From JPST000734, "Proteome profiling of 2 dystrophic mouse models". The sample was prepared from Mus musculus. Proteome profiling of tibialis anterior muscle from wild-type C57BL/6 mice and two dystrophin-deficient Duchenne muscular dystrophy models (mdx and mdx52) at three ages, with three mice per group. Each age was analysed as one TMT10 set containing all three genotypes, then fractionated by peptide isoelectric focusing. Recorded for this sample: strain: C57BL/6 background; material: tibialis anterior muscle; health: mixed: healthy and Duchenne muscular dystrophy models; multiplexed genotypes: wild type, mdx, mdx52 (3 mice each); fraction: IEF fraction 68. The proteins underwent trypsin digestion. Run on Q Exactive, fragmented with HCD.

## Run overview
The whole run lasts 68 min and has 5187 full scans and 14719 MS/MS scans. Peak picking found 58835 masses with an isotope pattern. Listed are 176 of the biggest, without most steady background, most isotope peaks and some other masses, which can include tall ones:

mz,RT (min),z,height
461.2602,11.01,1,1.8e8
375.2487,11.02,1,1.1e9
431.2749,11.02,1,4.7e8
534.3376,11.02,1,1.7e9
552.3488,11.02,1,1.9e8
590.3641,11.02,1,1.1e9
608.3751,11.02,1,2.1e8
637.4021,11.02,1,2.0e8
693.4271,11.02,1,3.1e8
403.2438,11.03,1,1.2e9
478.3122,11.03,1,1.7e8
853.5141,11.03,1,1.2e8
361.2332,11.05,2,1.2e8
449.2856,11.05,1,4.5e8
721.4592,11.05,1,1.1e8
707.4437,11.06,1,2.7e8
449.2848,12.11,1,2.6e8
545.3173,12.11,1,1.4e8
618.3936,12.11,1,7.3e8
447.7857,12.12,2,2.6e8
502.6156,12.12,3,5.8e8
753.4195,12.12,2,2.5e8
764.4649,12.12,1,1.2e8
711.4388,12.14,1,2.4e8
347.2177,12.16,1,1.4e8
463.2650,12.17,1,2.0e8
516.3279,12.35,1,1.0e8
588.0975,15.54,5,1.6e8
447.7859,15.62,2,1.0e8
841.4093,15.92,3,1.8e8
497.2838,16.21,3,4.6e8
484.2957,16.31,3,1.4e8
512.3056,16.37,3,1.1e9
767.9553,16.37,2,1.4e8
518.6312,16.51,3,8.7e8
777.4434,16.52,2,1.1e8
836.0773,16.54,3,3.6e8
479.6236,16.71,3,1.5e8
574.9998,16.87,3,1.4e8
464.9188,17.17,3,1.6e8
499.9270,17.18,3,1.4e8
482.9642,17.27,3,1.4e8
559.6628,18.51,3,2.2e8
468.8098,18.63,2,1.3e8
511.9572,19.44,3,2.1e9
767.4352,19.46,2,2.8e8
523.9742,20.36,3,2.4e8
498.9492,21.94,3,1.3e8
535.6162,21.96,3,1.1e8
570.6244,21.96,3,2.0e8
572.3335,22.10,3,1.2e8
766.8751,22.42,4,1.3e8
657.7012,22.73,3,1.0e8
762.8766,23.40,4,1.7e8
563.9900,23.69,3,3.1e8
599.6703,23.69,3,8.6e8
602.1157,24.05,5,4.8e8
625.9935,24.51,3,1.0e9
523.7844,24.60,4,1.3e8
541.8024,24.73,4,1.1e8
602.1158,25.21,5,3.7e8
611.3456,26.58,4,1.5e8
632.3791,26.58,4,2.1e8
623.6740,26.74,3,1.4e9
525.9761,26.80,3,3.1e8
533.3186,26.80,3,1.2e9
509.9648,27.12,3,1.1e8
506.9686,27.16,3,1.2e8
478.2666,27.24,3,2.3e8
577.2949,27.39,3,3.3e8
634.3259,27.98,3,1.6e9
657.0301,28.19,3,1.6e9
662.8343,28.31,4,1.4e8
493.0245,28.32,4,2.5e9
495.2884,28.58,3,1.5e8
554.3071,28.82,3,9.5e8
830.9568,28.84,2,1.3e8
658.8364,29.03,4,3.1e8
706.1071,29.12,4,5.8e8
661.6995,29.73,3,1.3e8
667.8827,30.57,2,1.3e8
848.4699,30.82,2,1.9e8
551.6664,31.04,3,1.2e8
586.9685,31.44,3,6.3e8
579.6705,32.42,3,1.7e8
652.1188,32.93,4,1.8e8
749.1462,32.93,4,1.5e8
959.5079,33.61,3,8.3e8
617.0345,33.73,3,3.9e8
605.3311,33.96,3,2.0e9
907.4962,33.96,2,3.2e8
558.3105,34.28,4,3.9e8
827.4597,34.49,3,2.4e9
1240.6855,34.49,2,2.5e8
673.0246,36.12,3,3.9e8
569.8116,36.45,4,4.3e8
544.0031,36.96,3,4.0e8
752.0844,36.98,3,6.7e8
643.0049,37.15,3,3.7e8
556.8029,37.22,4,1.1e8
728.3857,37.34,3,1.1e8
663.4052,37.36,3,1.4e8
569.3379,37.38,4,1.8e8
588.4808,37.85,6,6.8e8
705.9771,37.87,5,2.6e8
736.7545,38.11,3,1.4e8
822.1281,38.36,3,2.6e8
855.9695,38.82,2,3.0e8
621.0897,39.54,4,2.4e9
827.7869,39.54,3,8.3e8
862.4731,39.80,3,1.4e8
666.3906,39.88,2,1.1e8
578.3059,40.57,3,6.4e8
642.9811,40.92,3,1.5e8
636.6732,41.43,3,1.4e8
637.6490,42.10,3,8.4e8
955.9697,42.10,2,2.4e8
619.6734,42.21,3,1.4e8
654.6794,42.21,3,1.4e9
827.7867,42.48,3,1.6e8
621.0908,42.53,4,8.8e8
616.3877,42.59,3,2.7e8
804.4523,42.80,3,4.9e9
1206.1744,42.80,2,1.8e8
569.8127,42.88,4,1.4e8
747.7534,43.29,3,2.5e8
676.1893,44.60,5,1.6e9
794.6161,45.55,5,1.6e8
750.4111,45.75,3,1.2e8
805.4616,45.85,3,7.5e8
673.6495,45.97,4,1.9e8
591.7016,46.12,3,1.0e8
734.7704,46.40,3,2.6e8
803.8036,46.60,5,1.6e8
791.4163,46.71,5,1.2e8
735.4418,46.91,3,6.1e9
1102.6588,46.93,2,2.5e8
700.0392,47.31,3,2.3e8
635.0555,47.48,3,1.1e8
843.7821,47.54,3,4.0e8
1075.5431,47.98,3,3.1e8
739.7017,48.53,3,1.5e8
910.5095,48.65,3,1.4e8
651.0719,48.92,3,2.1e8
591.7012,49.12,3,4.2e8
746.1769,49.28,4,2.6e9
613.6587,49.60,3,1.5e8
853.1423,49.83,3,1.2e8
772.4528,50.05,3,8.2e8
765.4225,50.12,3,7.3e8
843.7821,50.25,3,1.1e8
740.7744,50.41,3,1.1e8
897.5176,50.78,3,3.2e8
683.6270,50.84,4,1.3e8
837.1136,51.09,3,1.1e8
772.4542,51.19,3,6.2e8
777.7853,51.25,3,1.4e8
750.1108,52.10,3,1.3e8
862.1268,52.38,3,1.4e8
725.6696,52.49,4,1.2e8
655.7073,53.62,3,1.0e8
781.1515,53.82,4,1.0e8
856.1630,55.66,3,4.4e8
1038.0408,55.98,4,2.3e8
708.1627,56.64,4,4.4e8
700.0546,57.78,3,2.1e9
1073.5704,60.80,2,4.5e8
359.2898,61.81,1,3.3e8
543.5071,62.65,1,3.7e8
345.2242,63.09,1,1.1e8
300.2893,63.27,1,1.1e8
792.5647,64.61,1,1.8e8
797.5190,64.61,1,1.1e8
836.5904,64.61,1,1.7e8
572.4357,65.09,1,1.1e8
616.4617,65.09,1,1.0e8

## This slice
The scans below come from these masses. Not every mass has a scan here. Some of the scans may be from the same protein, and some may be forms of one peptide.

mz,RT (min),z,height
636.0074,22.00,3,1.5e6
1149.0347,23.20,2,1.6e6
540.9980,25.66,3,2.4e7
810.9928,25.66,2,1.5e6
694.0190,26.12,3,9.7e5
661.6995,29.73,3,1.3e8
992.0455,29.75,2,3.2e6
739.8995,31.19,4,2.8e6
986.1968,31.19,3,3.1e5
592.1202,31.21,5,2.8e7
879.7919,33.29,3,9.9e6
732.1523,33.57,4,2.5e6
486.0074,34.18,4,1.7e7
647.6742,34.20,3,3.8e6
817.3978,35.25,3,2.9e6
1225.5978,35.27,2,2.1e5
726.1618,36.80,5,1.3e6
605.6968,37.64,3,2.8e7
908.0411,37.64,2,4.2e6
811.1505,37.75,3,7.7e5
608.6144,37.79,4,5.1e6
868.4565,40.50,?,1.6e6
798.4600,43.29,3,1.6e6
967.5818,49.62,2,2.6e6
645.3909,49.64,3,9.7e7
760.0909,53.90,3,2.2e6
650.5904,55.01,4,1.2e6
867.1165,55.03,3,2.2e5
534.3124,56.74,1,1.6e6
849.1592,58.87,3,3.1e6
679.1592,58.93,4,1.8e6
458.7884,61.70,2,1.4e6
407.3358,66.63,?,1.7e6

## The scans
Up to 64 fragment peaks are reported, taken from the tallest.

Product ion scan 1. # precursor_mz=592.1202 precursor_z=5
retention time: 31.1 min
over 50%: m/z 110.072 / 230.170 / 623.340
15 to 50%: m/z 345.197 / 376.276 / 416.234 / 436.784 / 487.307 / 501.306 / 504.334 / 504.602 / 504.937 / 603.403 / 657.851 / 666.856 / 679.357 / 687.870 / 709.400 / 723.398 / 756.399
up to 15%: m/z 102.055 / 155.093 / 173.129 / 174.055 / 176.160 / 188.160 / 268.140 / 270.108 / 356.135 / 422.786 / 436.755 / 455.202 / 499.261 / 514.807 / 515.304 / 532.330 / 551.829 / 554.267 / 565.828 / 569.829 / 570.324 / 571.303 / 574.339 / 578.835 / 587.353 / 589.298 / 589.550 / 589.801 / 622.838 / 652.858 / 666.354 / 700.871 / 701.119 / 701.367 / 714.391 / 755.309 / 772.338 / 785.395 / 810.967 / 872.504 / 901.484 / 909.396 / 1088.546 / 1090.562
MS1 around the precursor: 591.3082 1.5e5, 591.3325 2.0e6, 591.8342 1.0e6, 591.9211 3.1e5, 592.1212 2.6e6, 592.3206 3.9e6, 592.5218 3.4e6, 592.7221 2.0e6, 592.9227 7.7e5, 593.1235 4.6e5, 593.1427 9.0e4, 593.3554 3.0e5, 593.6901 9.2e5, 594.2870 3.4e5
Labelled peaks:
102.055	E immonium
110.072	H immonium
230.170	intact tag
270.108	internal PGD
345.197	b1
356.135	internal HW[+31.9898]
376.276	y1
416.234	b2
436.755	y6^2
436.784	b4^2
487.307	a3
501.306	b5^2
504.334	y2
504.602	y10^3
504.937	y10^3+i
514.807	y7^2
515.304	b3
565.828	b6^2
569.829	y8-H2O^2
570.324	y8-NH3^2
571.303	y12^3
578.835	y8^2
603.403	y3
623.340	b7^2
657.851	b8-H2O^2
666.856	b8^2
679.357	y9-NH3^2
687.870	y9^2
714.391	b9-H2O^2
723.398	b9^2
756.399	y10^2
785.395	b16^3
872.504	y6
Rank 1: [+229.1629]-DAVK[+229.1629]EEDSLHW[+31.9898]QRPGDVQK[+229.1629] (90%)
Source protein: Pregnancy zone protein (Pzp, Q61838)

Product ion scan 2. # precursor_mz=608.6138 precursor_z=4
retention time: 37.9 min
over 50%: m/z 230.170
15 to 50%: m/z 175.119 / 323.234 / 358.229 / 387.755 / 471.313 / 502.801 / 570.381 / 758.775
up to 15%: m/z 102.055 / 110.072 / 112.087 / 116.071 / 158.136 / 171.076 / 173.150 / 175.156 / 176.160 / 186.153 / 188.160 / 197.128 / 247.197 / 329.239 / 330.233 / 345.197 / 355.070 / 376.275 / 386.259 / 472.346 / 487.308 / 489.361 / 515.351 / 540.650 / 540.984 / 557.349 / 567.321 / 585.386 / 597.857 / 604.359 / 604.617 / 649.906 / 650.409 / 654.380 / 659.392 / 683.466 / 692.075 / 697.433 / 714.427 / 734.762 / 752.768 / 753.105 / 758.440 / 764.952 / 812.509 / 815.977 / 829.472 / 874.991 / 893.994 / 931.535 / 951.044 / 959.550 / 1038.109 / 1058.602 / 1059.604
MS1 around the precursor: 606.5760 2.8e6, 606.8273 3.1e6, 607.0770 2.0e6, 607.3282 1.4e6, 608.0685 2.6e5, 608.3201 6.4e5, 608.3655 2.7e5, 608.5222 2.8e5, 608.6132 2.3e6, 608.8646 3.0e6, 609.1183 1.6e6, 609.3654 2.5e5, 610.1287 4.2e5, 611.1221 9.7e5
Labelled peaks:
102.055	E immonium
112.087	R-NH3 immonium
175.119	y1
230.170	intact tag
323.234	y3^2
330.233	a1
358.229	b1
387.755	y4^2
471.313	b2
487.308	internal EK[+229.1629]
502.801	y6^2
515.351	y2-NH3
540.650	y9^3
540.984	y9^3+i
567.321	y7^2
570.381	b3
585.386	b6^2
604.359	parent-NH3^4
649.906	b7^2
650.409	b7^2+i
654.380	y12^3
683.466	b4
692.075	y13^3
714.427	b8^2
764.952	b9^2
812.509	b5
829.472	b10^2
874.991	y10^2
893.994	b11^2
931.535	y11^2
Rank 1: [+229.1629]-QIVLEK[+229.1629]EETEELK[+229.1629]R (99%)
Source protein: X-ray repair cross-complementing protein 6 (Xrcc6, P23475)

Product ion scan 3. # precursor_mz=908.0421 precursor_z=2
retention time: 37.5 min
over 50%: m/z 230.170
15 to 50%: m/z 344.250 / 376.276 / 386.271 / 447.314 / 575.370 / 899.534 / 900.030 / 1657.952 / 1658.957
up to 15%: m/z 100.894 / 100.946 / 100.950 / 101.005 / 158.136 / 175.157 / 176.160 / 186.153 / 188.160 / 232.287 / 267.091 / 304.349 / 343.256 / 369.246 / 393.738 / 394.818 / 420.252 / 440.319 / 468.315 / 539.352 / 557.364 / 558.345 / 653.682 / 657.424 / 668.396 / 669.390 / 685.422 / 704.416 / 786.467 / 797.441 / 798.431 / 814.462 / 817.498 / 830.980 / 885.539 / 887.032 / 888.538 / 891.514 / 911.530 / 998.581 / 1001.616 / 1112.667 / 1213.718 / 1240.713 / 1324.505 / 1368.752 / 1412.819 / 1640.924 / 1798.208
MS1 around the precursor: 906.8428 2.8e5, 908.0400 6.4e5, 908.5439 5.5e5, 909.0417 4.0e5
Labelled peaks:
230.170	intact tag
376.276	y1
386.271	b1
447.314	y2
468.315	b2-NH3
539.352	b3-NH3
557.364	y3-H2O
558.345	y3-NH3
575.370	y3
657.424	a4
668.396	b4-NH3
685.422	b4
704.416	y4
786.467	a5
797.441	b5-NH3
814.462	b5
817.498	y5
888.538	y6
899.534	parent-NH3^2
900.030	parent-NH3^2+i
998.581	b7
1001.616	y7
1240.713	b9
1368.752	b10
Rank 1: [+229.1629]-RVAEELALEQAK[+229.1629] (99%)
Source protein: MICOS complex subunit Mic19 (Chchd3, Q9CRB9)

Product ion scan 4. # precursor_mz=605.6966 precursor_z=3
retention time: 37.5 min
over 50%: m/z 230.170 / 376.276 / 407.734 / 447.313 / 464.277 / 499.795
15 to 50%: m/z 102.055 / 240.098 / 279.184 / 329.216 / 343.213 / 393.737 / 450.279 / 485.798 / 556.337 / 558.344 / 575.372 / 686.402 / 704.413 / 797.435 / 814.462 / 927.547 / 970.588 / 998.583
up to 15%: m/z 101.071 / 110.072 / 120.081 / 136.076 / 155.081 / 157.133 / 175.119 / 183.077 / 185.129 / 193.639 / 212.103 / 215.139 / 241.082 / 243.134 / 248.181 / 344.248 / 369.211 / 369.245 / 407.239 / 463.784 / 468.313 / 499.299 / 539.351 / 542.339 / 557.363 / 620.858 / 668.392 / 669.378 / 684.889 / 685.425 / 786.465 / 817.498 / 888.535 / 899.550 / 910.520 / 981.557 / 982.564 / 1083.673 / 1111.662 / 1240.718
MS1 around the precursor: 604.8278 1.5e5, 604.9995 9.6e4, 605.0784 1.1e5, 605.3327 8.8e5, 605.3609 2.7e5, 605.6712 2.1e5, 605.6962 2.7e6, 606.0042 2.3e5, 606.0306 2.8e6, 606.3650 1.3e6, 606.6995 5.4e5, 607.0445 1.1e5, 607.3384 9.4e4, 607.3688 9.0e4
Same neutral mass as scan 3, in a different charge state and at about the same time. Shared peaks include that scan's b7, b9, y1, y2, y3, y4, y5 and y6.
Labelled peaks:
101.071	Q immonium
102.055	E immonium
157.133	internal LA-CO
185.129	internal LA
193.639	b1^2
215.139	internal EL-CO
230.170	intact tag
243.134	internal EL
343.213	b4^2
376.276	y1
407.734	b5^2
447.313	y2
464.277	b6^2
468.313	b2-NH3
499.795	b7^2
539.351	b3-NH3
556.337	b8^2
557.363	y3-H2O
558.344	y3-NH3
575.372	y3
620.858	b9^2
668.392	b4-NH3
684.889	b10^2
685.425	b4
686.402	y4-H2O
704.413	y4
786.465	a5
797.435	b5-NH3
814.462	b5
817.498	y5
888.535	y6
899.550	a6
910.520	b6-NH3
927.547	b6
970.588	a7
981.557	b7-NH3
982.564	b7-NH3+i
998.583	b7
1083.673	a8
1111.662	b8
1240.718	b9
Rank 1: [+229.1629]-RVAEELALEQAK[+229.1629] (99%)
Source protein: MICOS complex subunit Mic19 (Chchd3, Q9CRB9)

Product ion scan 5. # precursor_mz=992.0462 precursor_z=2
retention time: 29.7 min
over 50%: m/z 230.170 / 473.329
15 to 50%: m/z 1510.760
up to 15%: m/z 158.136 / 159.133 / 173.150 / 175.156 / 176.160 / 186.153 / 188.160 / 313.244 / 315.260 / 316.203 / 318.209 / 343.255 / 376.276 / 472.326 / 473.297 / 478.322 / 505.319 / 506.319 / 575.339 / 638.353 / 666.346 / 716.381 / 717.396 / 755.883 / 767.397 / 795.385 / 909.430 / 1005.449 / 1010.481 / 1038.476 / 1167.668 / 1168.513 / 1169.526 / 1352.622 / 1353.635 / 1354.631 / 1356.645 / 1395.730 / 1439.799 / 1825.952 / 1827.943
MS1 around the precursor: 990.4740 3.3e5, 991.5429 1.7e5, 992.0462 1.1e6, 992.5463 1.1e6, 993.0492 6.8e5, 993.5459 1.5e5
Labelled peaks:
230.170	intact tag
315.260	a1
343.255	b1
376.276	y1
473.329	y2
478.322	a2
506.319	b2
638.353	a3
666.346	b3
716.381	internal NEK[+229.1629]D
755.883	b8^2
767.397	a4
795.385	b4
909.430	b5
1010.481	a6
1038.476	b6
1395.730	b7
1510.760	b8
Rank 1: [+229.1629]-LYC[+57.0215]ENEK[+229.1629]DPK[+229.1629] (99%)
Source protein: Isoleucine--tRNA ligase, mitochondrial (Iars2, Q8BIJ6)

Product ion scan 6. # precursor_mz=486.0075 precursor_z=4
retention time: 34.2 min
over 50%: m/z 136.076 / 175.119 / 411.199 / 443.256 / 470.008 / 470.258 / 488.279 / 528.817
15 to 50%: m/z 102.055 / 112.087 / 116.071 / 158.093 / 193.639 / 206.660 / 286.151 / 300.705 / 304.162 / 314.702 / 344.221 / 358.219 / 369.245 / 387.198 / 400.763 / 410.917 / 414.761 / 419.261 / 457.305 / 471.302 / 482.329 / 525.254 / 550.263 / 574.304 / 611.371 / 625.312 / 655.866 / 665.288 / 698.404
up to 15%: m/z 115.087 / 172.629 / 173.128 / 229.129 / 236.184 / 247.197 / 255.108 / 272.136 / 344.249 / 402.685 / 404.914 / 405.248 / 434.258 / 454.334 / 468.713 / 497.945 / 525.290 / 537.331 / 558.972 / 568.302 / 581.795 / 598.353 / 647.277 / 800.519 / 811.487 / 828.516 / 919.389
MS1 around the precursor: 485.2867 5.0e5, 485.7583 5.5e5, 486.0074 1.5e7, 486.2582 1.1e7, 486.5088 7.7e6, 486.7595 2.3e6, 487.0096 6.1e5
Labelled peaks:
102.055	E immonium
112.087	R-NH3 immonium
136.076	Y immonium
158.093	y1-NH3
175.119	y1
193.639	b1^2
286.151	y2-H2O
304.162	y2
314.702	b3^2
358.219	b4^2
387.198	y3-CH4SO
404.914	b8^3
405.248	b8^3+i
414.761	b5^2
443.256	b9^3
470.008	parent-CH4SO^4
470.258	parent-CH4SO^4+i
471.302	b6^2
482.329	b2-NH3
528.817	b7^2
550.263	y4-CH4SO
598.353	b8-NH3^2
611.371	b3-NH3
655.866	b9-NH3^2
665.288	y5-CH4SO
698.404	b4-NH3
800.519	a5
811.487	b5-NH3
828.516	b5
Rank 1: [+229.1629]-RIESLIDRDYM[+15.9949]ER (99%)
Source protein: Cullin-4A (Cul4a, Q3TCH7) (or a close relative)

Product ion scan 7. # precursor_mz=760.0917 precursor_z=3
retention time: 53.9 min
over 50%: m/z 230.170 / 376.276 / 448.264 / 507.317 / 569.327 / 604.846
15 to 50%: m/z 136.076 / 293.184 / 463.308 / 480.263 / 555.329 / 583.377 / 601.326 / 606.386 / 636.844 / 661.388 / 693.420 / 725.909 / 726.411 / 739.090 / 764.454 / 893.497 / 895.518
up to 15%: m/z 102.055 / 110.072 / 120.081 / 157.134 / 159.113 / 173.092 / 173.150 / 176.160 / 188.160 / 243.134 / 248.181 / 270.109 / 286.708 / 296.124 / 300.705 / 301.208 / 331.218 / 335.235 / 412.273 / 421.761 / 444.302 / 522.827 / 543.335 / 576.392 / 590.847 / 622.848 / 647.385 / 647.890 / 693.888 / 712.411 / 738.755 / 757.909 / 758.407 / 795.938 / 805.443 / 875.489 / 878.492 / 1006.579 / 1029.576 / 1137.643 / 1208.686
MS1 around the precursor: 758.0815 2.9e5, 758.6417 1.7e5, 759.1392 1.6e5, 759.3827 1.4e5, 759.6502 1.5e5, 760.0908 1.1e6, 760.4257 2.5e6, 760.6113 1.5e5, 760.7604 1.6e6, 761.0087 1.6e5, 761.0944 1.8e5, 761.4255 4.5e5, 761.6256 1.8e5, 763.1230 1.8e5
Labelled peaks:
102.055	E immonium
230.170	intact tag
300.705	b3^2
331.218	b1
376.276	y1
444.302	b2
480.263	b6^2
507.317	y2
583.377	b3-NH3
601.326	b8^2
606.386	y3
636.844	b9^2
693.420	y4
738.755	parent-CH4SO^3
757.909	b11^2
758.407	b11^2+i
764.454	y5
875.489	y6-H2O
893.497	y6
895.518	b6-CH4SO
1006.579	y7
1137.643	b8-CH4SO
1208.686	b9-CH4SO
Rank 1: [+229.1629]-TIRPM[+15.9949]DIEAIEASVMK[+229.1629] (99%)
Source protein: Pyruvate dehydrogenase E1 component subunit beta, mitochondrial (Pdhb, Q9D051)

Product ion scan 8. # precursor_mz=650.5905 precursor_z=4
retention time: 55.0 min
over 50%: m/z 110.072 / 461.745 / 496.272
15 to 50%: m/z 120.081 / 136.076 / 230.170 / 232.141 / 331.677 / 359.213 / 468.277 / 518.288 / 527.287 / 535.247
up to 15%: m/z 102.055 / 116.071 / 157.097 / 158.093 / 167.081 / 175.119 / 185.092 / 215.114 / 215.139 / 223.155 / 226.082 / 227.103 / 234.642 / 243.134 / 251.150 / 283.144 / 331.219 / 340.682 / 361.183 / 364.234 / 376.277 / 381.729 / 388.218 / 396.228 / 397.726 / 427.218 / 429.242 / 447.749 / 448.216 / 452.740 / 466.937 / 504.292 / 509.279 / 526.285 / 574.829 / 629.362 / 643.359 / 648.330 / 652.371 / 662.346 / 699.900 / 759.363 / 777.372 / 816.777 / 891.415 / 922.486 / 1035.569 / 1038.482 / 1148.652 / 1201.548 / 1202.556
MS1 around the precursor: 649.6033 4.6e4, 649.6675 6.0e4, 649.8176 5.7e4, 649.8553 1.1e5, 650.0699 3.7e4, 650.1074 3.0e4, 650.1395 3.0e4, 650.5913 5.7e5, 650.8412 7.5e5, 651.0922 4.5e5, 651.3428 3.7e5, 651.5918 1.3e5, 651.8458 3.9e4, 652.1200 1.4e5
Labelled peaks:
102.055	E immonium
110.072	H immonium
120.081	F immonium
136.076	Y immonium
157.097	internal PS-CO
158.093	y1-NH3
167.081	internal PS-H2O
175.119	y1
185.092	internal PS
215.114	y2-NH3
215.139	internal LE-CO
223.155	internal LH-CO
230.170	intact tag
232.141	y2
243.134	internal LE
251.150	internal LH
331.219	a1
331.677	b4-H2O^2
340.682	b4^2
359.213	b1
361.183	y3
364.234	internal LLH
388.218	b5-H2O^2
427.218	internal PSLE
429.242	b9^3
448.216	y4
452.740	b6-H2O^2
461.745	b6^2
466.937	b10^3
468.277	a2
496.272	b2
509.279	b7-H2O^2
518.288	b7^2
535.247	y5
574.829	b8^2
643.359	b9^2
648.330	y6
662.346	b4-H2O
699.900	b10^2
759.363	y7-H2O
777.372	y7
891.415	y8
922.486	b6
1035.569	b7
1038.482	y9
1148.652	b8
1201.548	y10
Rank 1: [+229.1629]-EHPSLELLHLYFNELSSEGR (99%)
Source protein: NLR family member X1 (Nlrx1, Q3TL44)

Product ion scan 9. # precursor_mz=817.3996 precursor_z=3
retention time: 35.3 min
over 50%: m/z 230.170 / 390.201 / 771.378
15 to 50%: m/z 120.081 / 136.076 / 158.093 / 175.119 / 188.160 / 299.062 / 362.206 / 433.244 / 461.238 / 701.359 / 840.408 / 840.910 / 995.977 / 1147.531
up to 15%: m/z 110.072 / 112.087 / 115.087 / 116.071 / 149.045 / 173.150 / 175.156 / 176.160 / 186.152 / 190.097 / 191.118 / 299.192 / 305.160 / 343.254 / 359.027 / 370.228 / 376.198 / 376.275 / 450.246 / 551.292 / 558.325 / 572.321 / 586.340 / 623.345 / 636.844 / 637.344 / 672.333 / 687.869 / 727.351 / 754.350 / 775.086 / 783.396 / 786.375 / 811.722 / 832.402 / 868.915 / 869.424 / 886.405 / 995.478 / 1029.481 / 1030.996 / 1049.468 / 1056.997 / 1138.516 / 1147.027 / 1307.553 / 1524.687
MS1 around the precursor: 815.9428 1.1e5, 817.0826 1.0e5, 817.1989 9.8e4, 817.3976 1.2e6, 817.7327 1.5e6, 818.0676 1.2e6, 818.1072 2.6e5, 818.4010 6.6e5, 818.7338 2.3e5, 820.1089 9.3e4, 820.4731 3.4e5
Labelled peaks:
112.087	R-NH3 immonium
120.081	F immonium
136.076	Y immonium
158.093	y1-NH3
175.119	y1
230.170	intact tag
305.160	y2-NH3
362.206	a1
376.198	y3-NH3
390.201	b1
433.244	a2
450.246	y4
461.238	b2
551.292	y5
572.321	b6^2
636.844	b7^2
637.344	b7^2+i
672.333	b4
701.359	b8^2
754.350	y7-NH3
771.378	y7
786.375	b5
811.722	parent-NH3^3
840.408	b10^2
840.910	b10^2+i
868.915	b11^2
869.424	b11^2+i
886.405	y8
995.478	y15^2
995.977	y15^2+i
1029.481	b14^2
1030.996	y16^2
1049.468	y9
1307.553	y11
Rank 1: [+229.1629]-C[+57.0215]APNNK[+229.1629]EEYN[+0.9840]GYTGAFR (99%)
Source protein: Serotransferrin (Tf, Q921I1)

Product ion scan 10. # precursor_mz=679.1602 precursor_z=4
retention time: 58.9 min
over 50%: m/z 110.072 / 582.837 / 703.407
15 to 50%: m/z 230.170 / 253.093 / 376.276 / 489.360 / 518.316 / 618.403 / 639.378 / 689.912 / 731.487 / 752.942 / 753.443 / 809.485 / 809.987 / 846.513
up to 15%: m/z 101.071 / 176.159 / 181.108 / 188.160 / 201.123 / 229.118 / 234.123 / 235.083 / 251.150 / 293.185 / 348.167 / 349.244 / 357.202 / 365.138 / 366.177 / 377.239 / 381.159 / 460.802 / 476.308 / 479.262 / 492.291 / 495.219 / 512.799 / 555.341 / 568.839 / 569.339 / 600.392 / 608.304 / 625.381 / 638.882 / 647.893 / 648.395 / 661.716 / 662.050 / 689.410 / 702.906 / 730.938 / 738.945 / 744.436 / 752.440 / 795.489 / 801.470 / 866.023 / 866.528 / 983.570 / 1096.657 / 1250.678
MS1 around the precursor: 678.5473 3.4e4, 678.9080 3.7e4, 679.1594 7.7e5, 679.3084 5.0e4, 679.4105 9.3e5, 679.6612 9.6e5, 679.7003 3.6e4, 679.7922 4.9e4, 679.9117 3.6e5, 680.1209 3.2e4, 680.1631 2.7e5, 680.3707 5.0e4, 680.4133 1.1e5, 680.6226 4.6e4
Labelled peaks:
101.071	Q immonium
110.072	H immonium
201.123	internal DL-CO
229.118	internal DL
230.170	intact tag
251.150	internal LH
253.093	internal HD
349.244	a1
366.177	internal LHD
376.276	y1
377.239	b1
460.802	b4^2
476.308	b2
479.262	internal LLHD
489.360	y2
492.291	y6^2
495.219	internal HDLE
518.316	b5^2
582.837	b6^2
600.392	y3-H2O
618.403	y3
639.378	b7^2
661.716	b13^3
662.050	b13^3+i
703.407	b8^2
731.487	y4
744.436	b9-NH3^2
752.942	b9^2
753.443	b9^2+i
809.485	b10^2
809.987	b10^2+i
846.513	y5
866.023	b11^2
866.528	b11^2+i
983.570	y6
1096.657	y7
Rank 1: [+229.1629]-FVSK[+229.1629]DELQVLLHDLELK[+229.1629] (99%)
Source protein: SUN domain-containing protein 1 (Sun1, Q9D666)

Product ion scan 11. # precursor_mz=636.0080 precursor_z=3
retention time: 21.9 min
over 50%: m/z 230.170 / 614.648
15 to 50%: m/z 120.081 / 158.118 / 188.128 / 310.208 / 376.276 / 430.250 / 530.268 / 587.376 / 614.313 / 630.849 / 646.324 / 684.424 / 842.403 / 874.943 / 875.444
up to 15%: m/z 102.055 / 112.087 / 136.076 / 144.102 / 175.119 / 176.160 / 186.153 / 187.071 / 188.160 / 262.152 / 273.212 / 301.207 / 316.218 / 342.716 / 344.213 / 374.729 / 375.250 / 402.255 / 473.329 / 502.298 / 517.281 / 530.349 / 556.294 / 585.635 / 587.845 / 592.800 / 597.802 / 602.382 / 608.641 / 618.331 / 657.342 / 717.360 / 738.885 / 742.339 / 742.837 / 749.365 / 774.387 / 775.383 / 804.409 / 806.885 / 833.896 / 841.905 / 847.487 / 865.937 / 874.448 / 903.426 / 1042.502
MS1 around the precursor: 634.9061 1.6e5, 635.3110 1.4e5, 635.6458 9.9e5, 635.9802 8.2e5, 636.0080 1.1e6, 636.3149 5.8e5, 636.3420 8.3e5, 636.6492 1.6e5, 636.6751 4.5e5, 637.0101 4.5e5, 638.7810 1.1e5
Labelled peaks:
102.055	E immonium
112.087	R-NH3 immonium
136.076	Y immonium
230.170	intact tag
273.212	a1
301.207	b1
342.716	y5^2
376.276	y1
402.255	a2
430.250	b2
473.329	y2
502.298	y7^2
517.281	b3
530.268	b8^2
530.349	y3
587.376	y4
618.331	a4
630.849	y10^2
646.324	b4
684.424	y5
717.360	b5
738.885	y12^2
774.387	b6
775.383	b6+i
847.487	y6
903.426	b7
1042.502	b8-NH3
Rank 1: [+229.1629]-AESEAGERYPGGPK[+229.1629] (99%)
Source protein: Sorbin and SH3 domain containing 1 (Sorbs1, A0A5F8MPJ2)

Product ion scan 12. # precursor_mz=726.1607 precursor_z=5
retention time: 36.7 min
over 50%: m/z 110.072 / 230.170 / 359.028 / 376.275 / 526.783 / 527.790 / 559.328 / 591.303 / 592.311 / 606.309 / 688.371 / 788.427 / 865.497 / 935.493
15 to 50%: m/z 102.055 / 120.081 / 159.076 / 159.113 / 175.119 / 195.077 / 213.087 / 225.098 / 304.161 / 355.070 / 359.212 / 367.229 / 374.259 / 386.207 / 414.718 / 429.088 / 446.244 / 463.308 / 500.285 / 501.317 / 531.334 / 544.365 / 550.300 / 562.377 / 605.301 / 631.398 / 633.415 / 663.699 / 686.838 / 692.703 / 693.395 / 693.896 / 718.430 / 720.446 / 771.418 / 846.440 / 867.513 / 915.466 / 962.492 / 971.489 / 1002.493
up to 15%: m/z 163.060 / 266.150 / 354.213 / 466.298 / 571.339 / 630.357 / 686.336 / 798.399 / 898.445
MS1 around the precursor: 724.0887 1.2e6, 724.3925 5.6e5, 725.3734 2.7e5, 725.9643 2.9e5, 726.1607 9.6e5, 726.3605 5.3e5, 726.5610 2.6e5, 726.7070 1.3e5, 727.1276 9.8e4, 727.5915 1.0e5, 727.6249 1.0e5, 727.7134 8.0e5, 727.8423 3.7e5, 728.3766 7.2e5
Labelled peaks:
102.055	E immonium
110.072	H immonium
120.081	F immonium
175.119	y1
230.170	intact tag
266.150	internal APP
359.212	b1
386.207	y7-NH3^2
446.244	b2
501.317	y4
531.334	a3
559.328	b3
630.357	y5
686.336	y12^2
686.838	y12^2+i
688.371	b4
788.427	y7
846.440	b6
898.445	y24^3
915.466	b7-H2O
935.493	y8
1002.493	b8-H2O
Rank 1: [+229.1629]-ESLETGSSVDAPPRPYHTTPN[+0.9840]SHFGTENVLR isolated at M+1 (90%)
Source protein: Extended synaptotagmin-1 (Esyt1, Q3U7R1)

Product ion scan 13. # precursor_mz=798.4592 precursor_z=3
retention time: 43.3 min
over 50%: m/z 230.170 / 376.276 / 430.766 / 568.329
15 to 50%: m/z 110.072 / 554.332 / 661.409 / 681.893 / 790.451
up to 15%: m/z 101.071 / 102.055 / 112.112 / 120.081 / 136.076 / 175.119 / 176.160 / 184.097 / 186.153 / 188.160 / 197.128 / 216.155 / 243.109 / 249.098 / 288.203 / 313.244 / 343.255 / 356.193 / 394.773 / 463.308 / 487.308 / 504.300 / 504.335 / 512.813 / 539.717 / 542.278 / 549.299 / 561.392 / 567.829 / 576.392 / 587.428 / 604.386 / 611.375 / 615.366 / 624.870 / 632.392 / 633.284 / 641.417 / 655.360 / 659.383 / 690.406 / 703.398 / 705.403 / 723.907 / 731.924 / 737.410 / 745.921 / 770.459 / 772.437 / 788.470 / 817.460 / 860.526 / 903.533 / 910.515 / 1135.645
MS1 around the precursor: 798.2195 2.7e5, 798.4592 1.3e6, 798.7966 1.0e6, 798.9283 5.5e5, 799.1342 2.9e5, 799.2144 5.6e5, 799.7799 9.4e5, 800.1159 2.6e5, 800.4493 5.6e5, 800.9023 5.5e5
Labelled peaks:
101.071	Q immonium
102.055	E immonium
120.081	F immonium
230.170	intact tag
243.109	internal NQ
356.193	internal QLN
376.276	y1
430.766	b4^2
504.300	b5^2
568.329	b6^2
587.428	b1
604.386	y2
624.870	b7^2
661.409	y3
681.893	b8^2
737.410	b9-NH3^2
745.921	b9^2
772.437	y4-H2O
790.451	y4
860.526	b4
903.533	y5
1135.645	b6
Rank 1: [+229.1629]-K[+229.1629]GTDFQLNQLEGK[+100.0160]K[+229.1629] (90%)
Source protein: Serotransferrin (Tf, Q921I1)

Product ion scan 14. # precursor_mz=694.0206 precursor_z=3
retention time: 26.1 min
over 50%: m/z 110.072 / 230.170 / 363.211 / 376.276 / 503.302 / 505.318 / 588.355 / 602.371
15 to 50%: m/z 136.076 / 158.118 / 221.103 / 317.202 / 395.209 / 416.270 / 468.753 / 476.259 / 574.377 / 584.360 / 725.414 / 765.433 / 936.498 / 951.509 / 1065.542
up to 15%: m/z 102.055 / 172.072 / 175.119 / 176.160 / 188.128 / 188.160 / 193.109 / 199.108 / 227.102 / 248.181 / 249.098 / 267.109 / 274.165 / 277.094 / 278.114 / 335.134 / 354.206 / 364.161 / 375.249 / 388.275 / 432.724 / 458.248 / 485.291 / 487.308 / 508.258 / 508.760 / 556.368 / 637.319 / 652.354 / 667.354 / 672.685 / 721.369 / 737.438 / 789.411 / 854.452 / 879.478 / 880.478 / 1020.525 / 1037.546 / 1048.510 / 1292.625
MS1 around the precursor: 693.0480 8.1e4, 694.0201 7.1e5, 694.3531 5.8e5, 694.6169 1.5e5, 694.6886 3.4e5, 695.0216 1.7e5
Labelled peaks:
102.055	E immonium
110.072	H immonium
136.076	Y immonium
172.072	internal NG
199.108	internal EP-CO
227.102	internal EP
230.170	intact tag
249.098	internal EH-H2O
267.109	internal EH
278.114	internal YN
317.202	b1
335.134	internal YNG
363.211	y4-CH4SO^2
364.161	internal PEH
376.276	y1
388.275	a2
395.209	y4^2
416.270	b2
476.259	y6-CH4SO^2
485.291	b3-H2O
487.308	y2-H2O
503.302	b3
505.318	y2
508.258	y6^2
508.760	y6^2+i
574.377	a4
584.360	b4-H2O
588.355	y3-CH4SO
602.371	b4
652.354	y3
672.685	parent-CH4SO^3
725.414	y4-CH4SO
737.438	a5
765.433	b5
789.411	y4
854.452	y5-CH4SO
879.478	b6
880.478	b6+i
936.498	b7
951.509	y6-CH4SO
1037.546	a8
1048.510	b8-NH3
1065.542	b8
Rank 1: [+229.1629]-SVSVYNGEPEHM[+15.9949]EK[+229.1629] (99%)
Source protein: Delta(14)-sterol reductase LBR (Lbr, Q3U9G9)

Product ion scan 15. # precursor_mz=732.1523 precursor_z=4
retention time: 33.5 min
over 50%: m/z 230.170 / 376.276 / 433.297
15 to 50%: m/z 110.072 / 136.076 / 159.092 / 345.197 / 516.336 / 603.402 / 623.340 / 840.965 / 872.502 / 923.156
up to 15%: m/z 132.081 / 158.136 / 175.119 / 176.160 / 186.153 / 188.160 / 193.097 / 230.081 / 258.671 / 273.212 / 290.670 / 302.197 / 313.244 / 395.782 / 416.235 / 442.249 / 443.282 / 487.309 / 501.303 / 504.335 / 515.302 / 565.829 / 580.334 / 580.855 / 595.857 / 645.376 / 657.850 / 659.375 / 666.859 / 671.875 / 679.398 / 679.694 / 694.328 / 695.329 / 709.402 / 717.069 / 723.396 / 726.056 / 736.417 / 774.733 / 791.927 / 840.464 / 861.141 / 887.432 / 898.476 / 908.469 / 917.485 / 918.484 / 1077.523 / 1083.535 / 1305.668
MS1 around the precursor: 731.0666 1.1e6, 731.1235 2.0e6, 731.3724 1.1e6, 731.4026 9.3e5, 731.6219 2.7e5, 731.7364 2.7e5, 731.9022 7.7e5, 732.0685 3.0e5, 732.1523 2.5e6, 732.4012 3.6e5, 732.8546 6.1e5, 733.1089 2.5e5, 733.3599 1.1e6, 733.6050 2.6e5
Labelled peaks:
110.072	H immonium
159.092	W immonium
230.170	intact tag
345.197	b1
376.276	y1
416.235	b2
487.309	a3
501.303	b5^2
504.335	y2
515.302	b3
565.829	b6^2
603.402	y3
623.340	b7^2
657.850	b8-H2O^2
666.859	b8^2
671.875	y9^2
723.396	b9^2
774.733	b16^3
791.927	b10^2
840.464	y12^2
840.965	y12^2+i
872.502	y6
Rank 1: [+229.1629]-DAVK[+229.1629]EEDSLHWQRPGDVQK[+229.1629] isolated at M+1 (99%)
Source protein: Pregnancy zone protein (Pzp, Q61838)

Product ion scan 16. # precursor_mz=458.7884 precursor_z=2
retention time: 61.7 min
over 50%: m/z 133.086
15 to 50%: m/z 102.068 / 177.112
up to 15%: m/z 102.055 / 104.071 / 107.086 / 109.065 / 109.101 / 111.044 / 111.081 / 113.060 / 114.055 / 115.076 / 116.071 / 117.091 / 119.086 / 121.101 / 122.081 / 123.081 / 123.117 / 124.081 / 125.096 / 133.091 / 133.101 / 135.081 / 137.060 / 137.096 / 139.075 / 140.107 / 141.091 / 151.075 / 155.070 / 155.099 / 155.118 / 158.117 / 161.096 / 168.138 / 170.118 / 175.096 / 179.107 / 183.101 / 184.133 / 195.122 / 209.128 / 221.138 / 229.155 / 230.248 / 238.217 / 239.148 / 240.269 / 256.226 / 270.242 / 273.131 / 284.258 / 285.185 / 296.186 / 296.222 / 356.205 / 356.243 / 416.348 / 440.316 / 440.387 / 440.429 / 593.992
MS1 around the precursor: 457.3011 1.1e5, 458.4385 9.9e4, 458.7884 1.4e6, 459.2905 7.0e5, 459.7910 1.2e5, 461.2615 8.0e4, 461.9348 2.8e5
Labelled peaks: nothing assigned
Rank 1: unidentified

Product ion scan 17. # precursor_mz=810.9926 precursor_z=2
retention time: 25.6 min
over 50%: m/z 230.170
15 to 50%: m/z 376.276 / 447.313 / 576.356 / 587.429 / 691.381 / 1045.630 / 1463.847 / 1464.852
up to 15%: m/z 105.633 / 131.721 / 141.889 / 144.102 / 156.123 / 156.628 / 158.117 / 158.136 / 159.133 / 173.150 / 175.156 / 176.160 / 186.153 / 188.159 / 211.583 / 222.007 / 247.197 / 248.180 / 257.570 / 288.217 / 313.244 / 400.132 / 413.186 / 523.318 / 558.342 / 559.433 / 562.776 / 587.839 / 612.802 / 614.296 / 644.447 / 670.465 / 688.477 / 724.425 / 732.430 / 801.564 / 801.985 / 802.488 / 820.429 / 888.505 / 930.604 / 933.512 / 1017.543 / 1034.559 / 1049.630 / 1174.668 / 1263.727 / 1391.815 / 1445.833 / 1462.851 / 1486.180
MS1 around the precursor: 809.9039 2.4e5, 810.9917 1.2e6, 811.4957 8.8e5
Labelled peaks:
230.170	intact tag
376.276	y1
447.313	y2
523.318	b5^2
558.342	y3-H2O
559.433	a1
576.356	y3
587.429	b1
587.839	b6^2
670.465	b2-H2O
688.477	b2
691.381	y4
801.564	b3
801.985	parent-H2O^2
820.429	y5
930.604	b4
933.512	y6
1034.559	y7
1045.630	b5
1174.668	b6
Rank 1: [+229.1629]-K[+229.1629]TLEDEAK[+229.1629] (99%)
Source protein: Myosin-9 (Myh9, Q8VDD5)

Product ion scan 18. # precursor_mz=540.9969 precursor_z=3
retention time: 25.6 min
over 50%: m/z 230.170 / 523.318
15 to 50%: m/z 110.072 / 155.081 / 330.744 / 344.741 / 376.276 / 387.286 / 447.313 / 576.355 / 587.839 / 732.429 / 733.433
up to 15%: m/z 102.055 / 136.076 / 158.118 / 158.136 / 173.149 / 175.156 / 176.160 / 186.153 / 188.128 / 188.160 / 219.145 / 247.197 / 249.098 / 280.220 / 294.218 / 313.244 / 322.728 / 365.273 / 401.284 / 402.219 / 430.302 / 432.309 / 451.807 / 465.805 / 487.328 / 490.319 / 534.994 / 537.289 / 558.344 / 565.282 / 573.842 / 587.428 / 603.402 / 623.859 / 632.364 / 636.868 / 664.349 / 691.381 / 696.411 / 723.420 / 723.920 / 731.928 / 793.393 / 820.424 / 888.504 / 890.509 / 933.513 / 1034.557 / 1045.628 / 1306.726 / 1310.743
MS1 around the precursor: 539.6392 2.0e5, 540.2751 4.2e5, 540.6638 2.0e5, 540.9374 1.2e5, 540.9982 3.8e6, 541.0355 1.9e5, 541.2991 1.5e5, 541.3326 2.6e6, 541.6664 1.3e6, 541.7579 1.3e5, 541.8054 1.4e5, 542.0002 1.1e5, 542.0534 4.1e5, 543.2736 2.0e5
Same neutral mass as scan 17, in a different charge state and at about the same time. Recurring here: that scan's b6^2, y1, y2, y3, y4, y5, y6 and y7.
Labelled peaks:
102.055	E immonium
230.170	intact tag
294.218	b1^2
344.741	b2^2
376.276	y1
401.284	b3^2
447.313	y2
465.805	b4^2
523.318	b5^2
534.994	parent-H2O^3
558.344	y3-H2O
576.355	y3
587.428	b1
587.839	b6^2
691.381	y4
820.424	y5
933.513	y6
1034.557	y7
1045.628	b5
Rank 1: [+229.1629]-K[+229.1629]TLEDEAK[+229.1629] (99%)
Source protein: Myosin-9 (Myh9, Q8VDD5)

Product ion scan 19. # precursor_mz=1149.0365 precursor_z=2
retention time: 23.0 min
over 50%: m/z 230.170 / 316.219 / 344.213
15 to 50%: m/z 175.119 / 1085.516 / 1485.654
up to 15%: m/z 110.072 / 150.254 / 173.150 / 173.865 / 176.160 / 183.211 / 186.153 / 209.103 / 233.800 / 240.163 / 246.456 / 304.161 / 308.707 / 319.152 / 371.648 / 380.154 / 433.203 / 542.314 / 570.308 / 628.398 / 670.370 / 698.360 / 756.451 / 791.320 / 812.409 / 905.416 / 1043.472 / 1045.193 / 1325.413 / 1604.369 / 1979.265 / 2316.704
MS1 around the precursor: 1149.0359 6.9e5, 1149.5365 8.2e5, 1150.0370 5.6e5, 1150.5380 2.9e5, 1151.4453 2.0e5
Labelled peaks:
110.072	H immonium
175.119	y1
209.103	internal HA
230.170	intact tag
304.161	y2
316.219	a1
344.213	b1
433.203	y3
542.314	a3
570.308	b3
670.370	a4
698.360	b4
812.409	b5
905.416	y7
1485.654	y12
Rank 1: [+229.1629]-NPEQNPC[+57.0215]SVHAQC[+57.0215]IEER (99%)
Source protein: Thrombospondin-4 (Thbs4, Q9Z1T2)

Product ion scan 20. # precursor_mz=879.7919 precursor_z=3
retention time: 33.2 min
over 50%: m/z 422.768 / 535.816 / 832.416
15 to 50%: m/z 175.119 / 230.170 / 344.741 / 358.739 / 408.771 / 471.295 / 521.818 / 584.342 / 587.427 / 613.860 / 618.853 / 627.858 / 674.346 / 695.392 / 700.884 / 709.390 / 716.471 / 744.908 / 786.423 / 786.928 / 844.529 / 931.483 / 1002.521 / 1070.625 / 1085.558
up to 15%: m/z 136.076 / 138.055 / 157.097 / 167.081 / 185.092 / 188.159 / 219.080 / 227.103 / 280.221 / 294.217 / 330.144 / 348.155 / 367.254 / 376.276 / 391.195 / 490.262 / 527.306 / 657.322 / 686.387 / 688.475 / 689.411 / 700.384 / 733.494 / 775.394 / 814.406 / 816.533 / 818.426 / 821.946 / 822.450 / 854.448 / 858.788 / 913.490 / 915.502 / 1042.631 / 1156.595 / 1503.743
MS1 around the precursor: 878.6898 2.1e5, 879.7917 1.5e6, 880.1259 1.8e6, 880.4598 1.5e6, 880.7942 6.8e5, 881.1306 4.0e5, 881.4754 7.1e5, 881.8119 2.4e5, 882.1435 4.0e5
Labelled peaks:
136.076	Y immonium
157.097	internal VG
167.081	internal PS-H2O
175.119	y1
185.092	internal PS
219.080	internal AM[+15.9949]
227.103	internal PE
230.170	intact tag
294.217	b1^2
330.144	internal PSY-H2O
348.155	internal PSY
358.739	b2^2
391.195	y3
422.768	b3^2
471.295	b4^2
490.262	y4
527.306	b5-NH3^2
535.816	b5^2
584.342	b6^2
587.427	b1
618.853	b7-H2O^2
627.858	b7^2
657.322	y6-NH3
674.346	y6
688.475	a2
700.384	b8-H2O^2
700.884	b8-H2O^2+i
709.390	b8^2
716.471	b2
744.908	b9^2
775.394	y7
814.406	y8-H2O
816.533	a3
818.426	b10^2
832.416	y8
844.529	b3
931.483	y9
1002.521	y10
1042.631	a5
1070.625	b5
1085.558	y11-CH4SO
1156.595	y12-CH4SO
1503.743	y15-CH4SO
Rank 1: [+229.1629]-K[+229.1629]EQPEPSYAM[+15.9949]AVGTPSVSER (99%)
Source protein: Paxillin (Pxn, A0A1D5RMM8)

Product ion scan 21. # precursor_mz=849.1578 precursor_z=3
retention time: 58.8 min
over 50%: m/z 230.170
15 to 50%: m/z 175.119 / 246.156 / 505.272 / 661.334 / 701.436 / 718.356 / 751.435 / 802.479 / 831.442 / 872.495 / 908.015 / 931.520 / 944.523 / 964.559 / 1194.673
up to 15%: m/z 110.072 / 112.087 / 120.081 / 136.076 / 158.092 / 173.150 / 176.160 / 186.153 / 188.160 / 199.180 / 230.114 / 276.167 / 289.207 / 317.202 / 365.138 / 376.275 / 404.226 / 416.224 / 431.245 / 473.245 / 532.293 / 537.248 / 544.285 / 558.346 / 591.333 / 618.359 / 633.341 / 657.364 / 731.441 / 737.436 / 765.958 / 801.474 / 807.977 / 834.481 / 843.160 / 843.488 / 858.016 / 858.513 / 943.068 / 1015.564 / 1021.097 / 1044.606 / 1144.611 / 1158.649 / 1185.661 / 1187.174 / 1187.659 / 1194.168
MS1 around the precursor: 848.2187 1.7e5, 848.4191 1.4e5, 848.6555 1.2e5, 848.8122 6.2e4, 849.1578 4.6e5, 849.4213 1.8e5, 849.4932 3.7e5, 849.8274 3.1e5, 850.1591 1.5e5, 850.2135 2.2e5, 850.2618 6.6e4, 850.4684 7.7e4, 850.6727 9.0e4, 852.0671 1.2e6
Labelled peaks:
112.087	R-NH3 immonium
158.092	y1-NH3
175.119	y1
230.114	internal TQ
230.170	intact tag
276.167	y2
289.207	a1
317.202	b1
404.226	y3
431.245	b3
505.272	y4
532.293	b4
558.346	internal AEK[+229.1629]
618.359	y5
633.341	a5
661.334	b5
701.436	y10^2
718.356	b6
731.441	y6
751.435	b11^2
765.958	y11^2
801.474	y12^2
802.479	y7
807.977	b12^2
831.442	b7
843.160	parent-H2O^3
843.488	parent-NH3^3
858.016	y13^2
872.495	b13^2
908.015	b14^2
931.520	y8
943.068	y15^2
944.523	b8
964.559	b15^2
1015.564	b9
1021.097	b16^2
1044.606	y9
1144.611	b10
Rank 1: [+229.1629]-SGGTEGLLAEK[+229.1629]LEALITQTR (99%)
Source protein: Signal recognition particle subunit SRP68 (Srp68, Q8BMA6)

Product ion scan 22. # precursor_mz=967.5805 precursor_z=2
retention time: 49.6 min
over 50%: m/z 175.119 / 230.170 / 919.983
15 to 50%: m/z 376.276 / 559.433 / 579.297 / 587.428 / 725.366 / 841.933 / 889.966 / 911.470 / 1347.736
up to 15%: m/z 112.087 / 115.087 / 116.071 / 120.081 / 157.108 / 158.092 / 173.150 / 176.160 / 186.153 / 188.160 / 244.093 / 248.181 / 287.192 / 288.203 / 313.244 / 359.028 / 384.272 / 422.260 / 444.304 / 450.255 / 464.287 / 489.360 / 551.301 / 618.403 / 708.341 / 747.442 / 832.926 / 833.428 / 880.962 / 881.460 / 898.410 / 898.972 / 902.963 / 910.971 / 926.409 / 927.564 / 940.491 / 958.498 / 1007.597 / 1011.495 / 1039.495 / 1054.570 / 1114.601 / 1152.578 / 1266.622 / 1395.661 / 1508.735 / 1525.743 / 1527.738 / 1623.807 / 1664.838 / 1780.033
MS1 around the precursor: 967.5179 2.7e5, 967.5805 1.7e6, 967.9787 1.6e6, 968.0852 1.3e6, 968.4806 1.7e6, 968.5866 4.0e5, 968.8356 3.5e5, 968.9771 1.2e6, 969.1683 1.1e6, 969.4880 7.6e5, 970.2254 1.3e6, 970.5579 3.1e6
Labelled peaks:
120.081	F immonium
230.170	intact tag
376.276	y1
489.360	y2
559.433	a1
587.428	b1
618.403	y3
747.442	y4
927.564	b4
1007.597	y6
1347.736	y9
Rank 1: [+229.1629]-K[+229.1629]PQDFLEELK[+229.1629] (99%)
Source protein: Thrombospondin-4 (Thbs4, Q9Z1T2)

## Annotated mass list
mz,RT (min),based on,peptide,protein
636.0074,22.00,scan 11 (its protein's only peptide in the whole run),[+229.1629]-AESEAGERYPGGPK[+229.1629],Sorbs1 (rests on one peptide)
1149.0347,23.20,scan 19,[+229.1629]-NPEQNPC[+57.0215]SVHAQC[+57.0215]IEER,Thbs4
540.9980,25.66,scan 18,[+229.1629]-K[+229.1629]TLEDEAK[+229.1629],Myh9
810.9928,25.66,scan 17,[+229.1629]-K[+229.1629]TLEDEAK[+229.1629],Myh9
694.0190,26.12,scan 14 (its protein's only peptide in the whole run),[+229.1629]-SVSVYNGEPEHM[+15.9949]EK[+229.1629],Lbr (rests on one peptide)
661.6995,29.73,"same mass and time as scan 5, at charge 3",[+229.1629]-LYC[+57.0215]ENEK[+229.1629]DPK[+229.1629],Iars2
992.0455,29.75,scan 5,[+229.1629]-LYC[+57.0215]ENEK[+229.1629]DPK[+229.1629],Iars2
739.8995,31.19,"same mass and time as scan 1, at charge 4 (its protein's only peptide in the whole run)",[+229.1629]-DAVK[+229.1629]EEDSLHW[+31.9898]QRPGDVQK[+229.1629],Pzp (rests on one peptide)
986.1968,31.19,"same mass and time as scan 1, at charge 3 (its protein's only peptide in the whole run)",[+229.1629]-DAVK[+229.1629]EEDSLHW[+31.9898]QRPGDVQK[+229.1629],Pzp (rests on one peptide)
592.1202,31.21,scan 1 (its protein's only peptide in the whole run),[+229.1629]-DAVK[+229.1629]EEDSLHW[+31.9898]QRPGDVQK[+229.1629],Pzp (rests on one peptide)
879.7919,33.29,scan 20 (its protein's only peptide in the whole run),[+229.1629]-K[+229.1629]EQPEPSYAM[+15.9949]AVGTPSVSER,Pxn (rests on one peptide)
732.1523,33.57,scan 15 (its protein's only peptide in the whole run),[+229.1629]-DAVK[+229.1629]EEDSLHWQRPGDVQK[+229.1629] isolated at M+1,Pzp (rests on one peptide)
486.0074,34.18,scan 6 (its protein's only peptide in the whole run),[+229.1629]-RIESLIDRDYM[+15.9949]ER,Cul4a (or a close relative) (rests on one peptide)
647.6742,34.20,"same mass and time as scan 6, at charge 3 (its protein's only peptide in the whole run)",[+229.1629]-RIESLIDRDYM[+15.9949]ER,Cul4a (or a close relative) (rests on one peptide)
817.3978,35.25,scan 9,[+229.1629]-C[+57.0215]APNNK[+229.1629]EEYN[+0.9840]GYTGAFR,Tf
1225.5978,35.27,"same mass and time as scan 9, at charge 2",[+229.1629]-C[+57.0215]APNNK[+229.1629]EEYN[+0.9840]GYTGAFR,Tf
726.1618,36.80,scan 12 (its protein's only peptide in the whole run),[+229.1629]-ESLETGSSVDAPPRPYHTTPN[+0.9840]SHFGTENVLR isolated at M+1,Esyt1 (rests on one peptide)
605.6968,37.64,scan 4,[+229.1629]-RVAEELALEQAK[+229.1629],Chchd3
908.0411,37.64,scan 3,[+229.1629]-RVAEELALEQAK[+229.1629],Chchd3
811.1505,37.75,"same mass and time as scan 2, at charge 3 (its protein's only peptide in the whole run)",[+229.1629]-QIVLEK[+229.1629]EETEELK[+229.1629]R,Xrcc6 (rests on one peptide)
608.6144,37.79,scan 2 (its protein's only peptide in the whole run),[+229.1629]-QIVLEK[+229.1629]EETEELK[+229.1629]R,Xrcc6 (rests on one peptide)
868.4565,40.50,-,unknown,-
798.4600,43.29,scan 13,[+229.1629]-K[+229.1629]GTDFQLNQLEGK[+100.0160]K[+229.1629],Tf
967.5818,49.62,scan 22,[+229.1629]-K[+229.1629]PQDFLEELK[+229.1629],Thbs4
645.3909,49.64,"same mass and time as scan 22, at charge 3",[+229.1629]-K[+229.1629]PQDFLEELK[+229.1629],Thbs4
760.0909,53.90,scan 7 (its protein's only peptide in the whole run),[+229.1629]-TIRPM[+15.9949]DIEAIEASVMK[+229.1629],Pdhb (rests on one peptide)
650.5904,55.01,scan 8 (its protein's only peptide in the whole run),[+229.1629]-EHPSLELLHLYFNELSSEGR,Nlrx1 (rests on one peptide)
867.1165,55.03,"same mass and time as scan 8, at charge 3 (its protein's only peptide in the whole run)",[+229.1629]-EHPSLELLHLYFNELSSEGR,Nlrx1 (rests on one peptide)
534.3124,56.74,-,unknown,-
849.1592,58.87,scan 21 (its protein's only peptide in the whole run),[+229.1629]-SGGTEGLLAEK[+229.1629]LEALITQTR,Srp68 (rests on one peptide)
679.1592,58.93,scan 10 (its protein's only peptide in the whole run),[+229.1629]-FVSK[+229.1629]DELQVLLHDLELK[+229.1629],Sun1 (rests on one peptide)
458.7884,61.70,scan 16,unknown,-
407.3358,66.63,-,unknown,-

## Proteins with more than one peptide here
- Scans 9 and 13: 2 peptides of Serotransferrin (Tf, Q921I1). These scans cover residues 122-135 and 526-542 of its 697 residues.
- Scans 19 and 22: 2 peptides of Thrombospondin-4 (Thbs4, Q9Z1T2). These scans cover residues 180-189 and 428-444 of its 963 residues.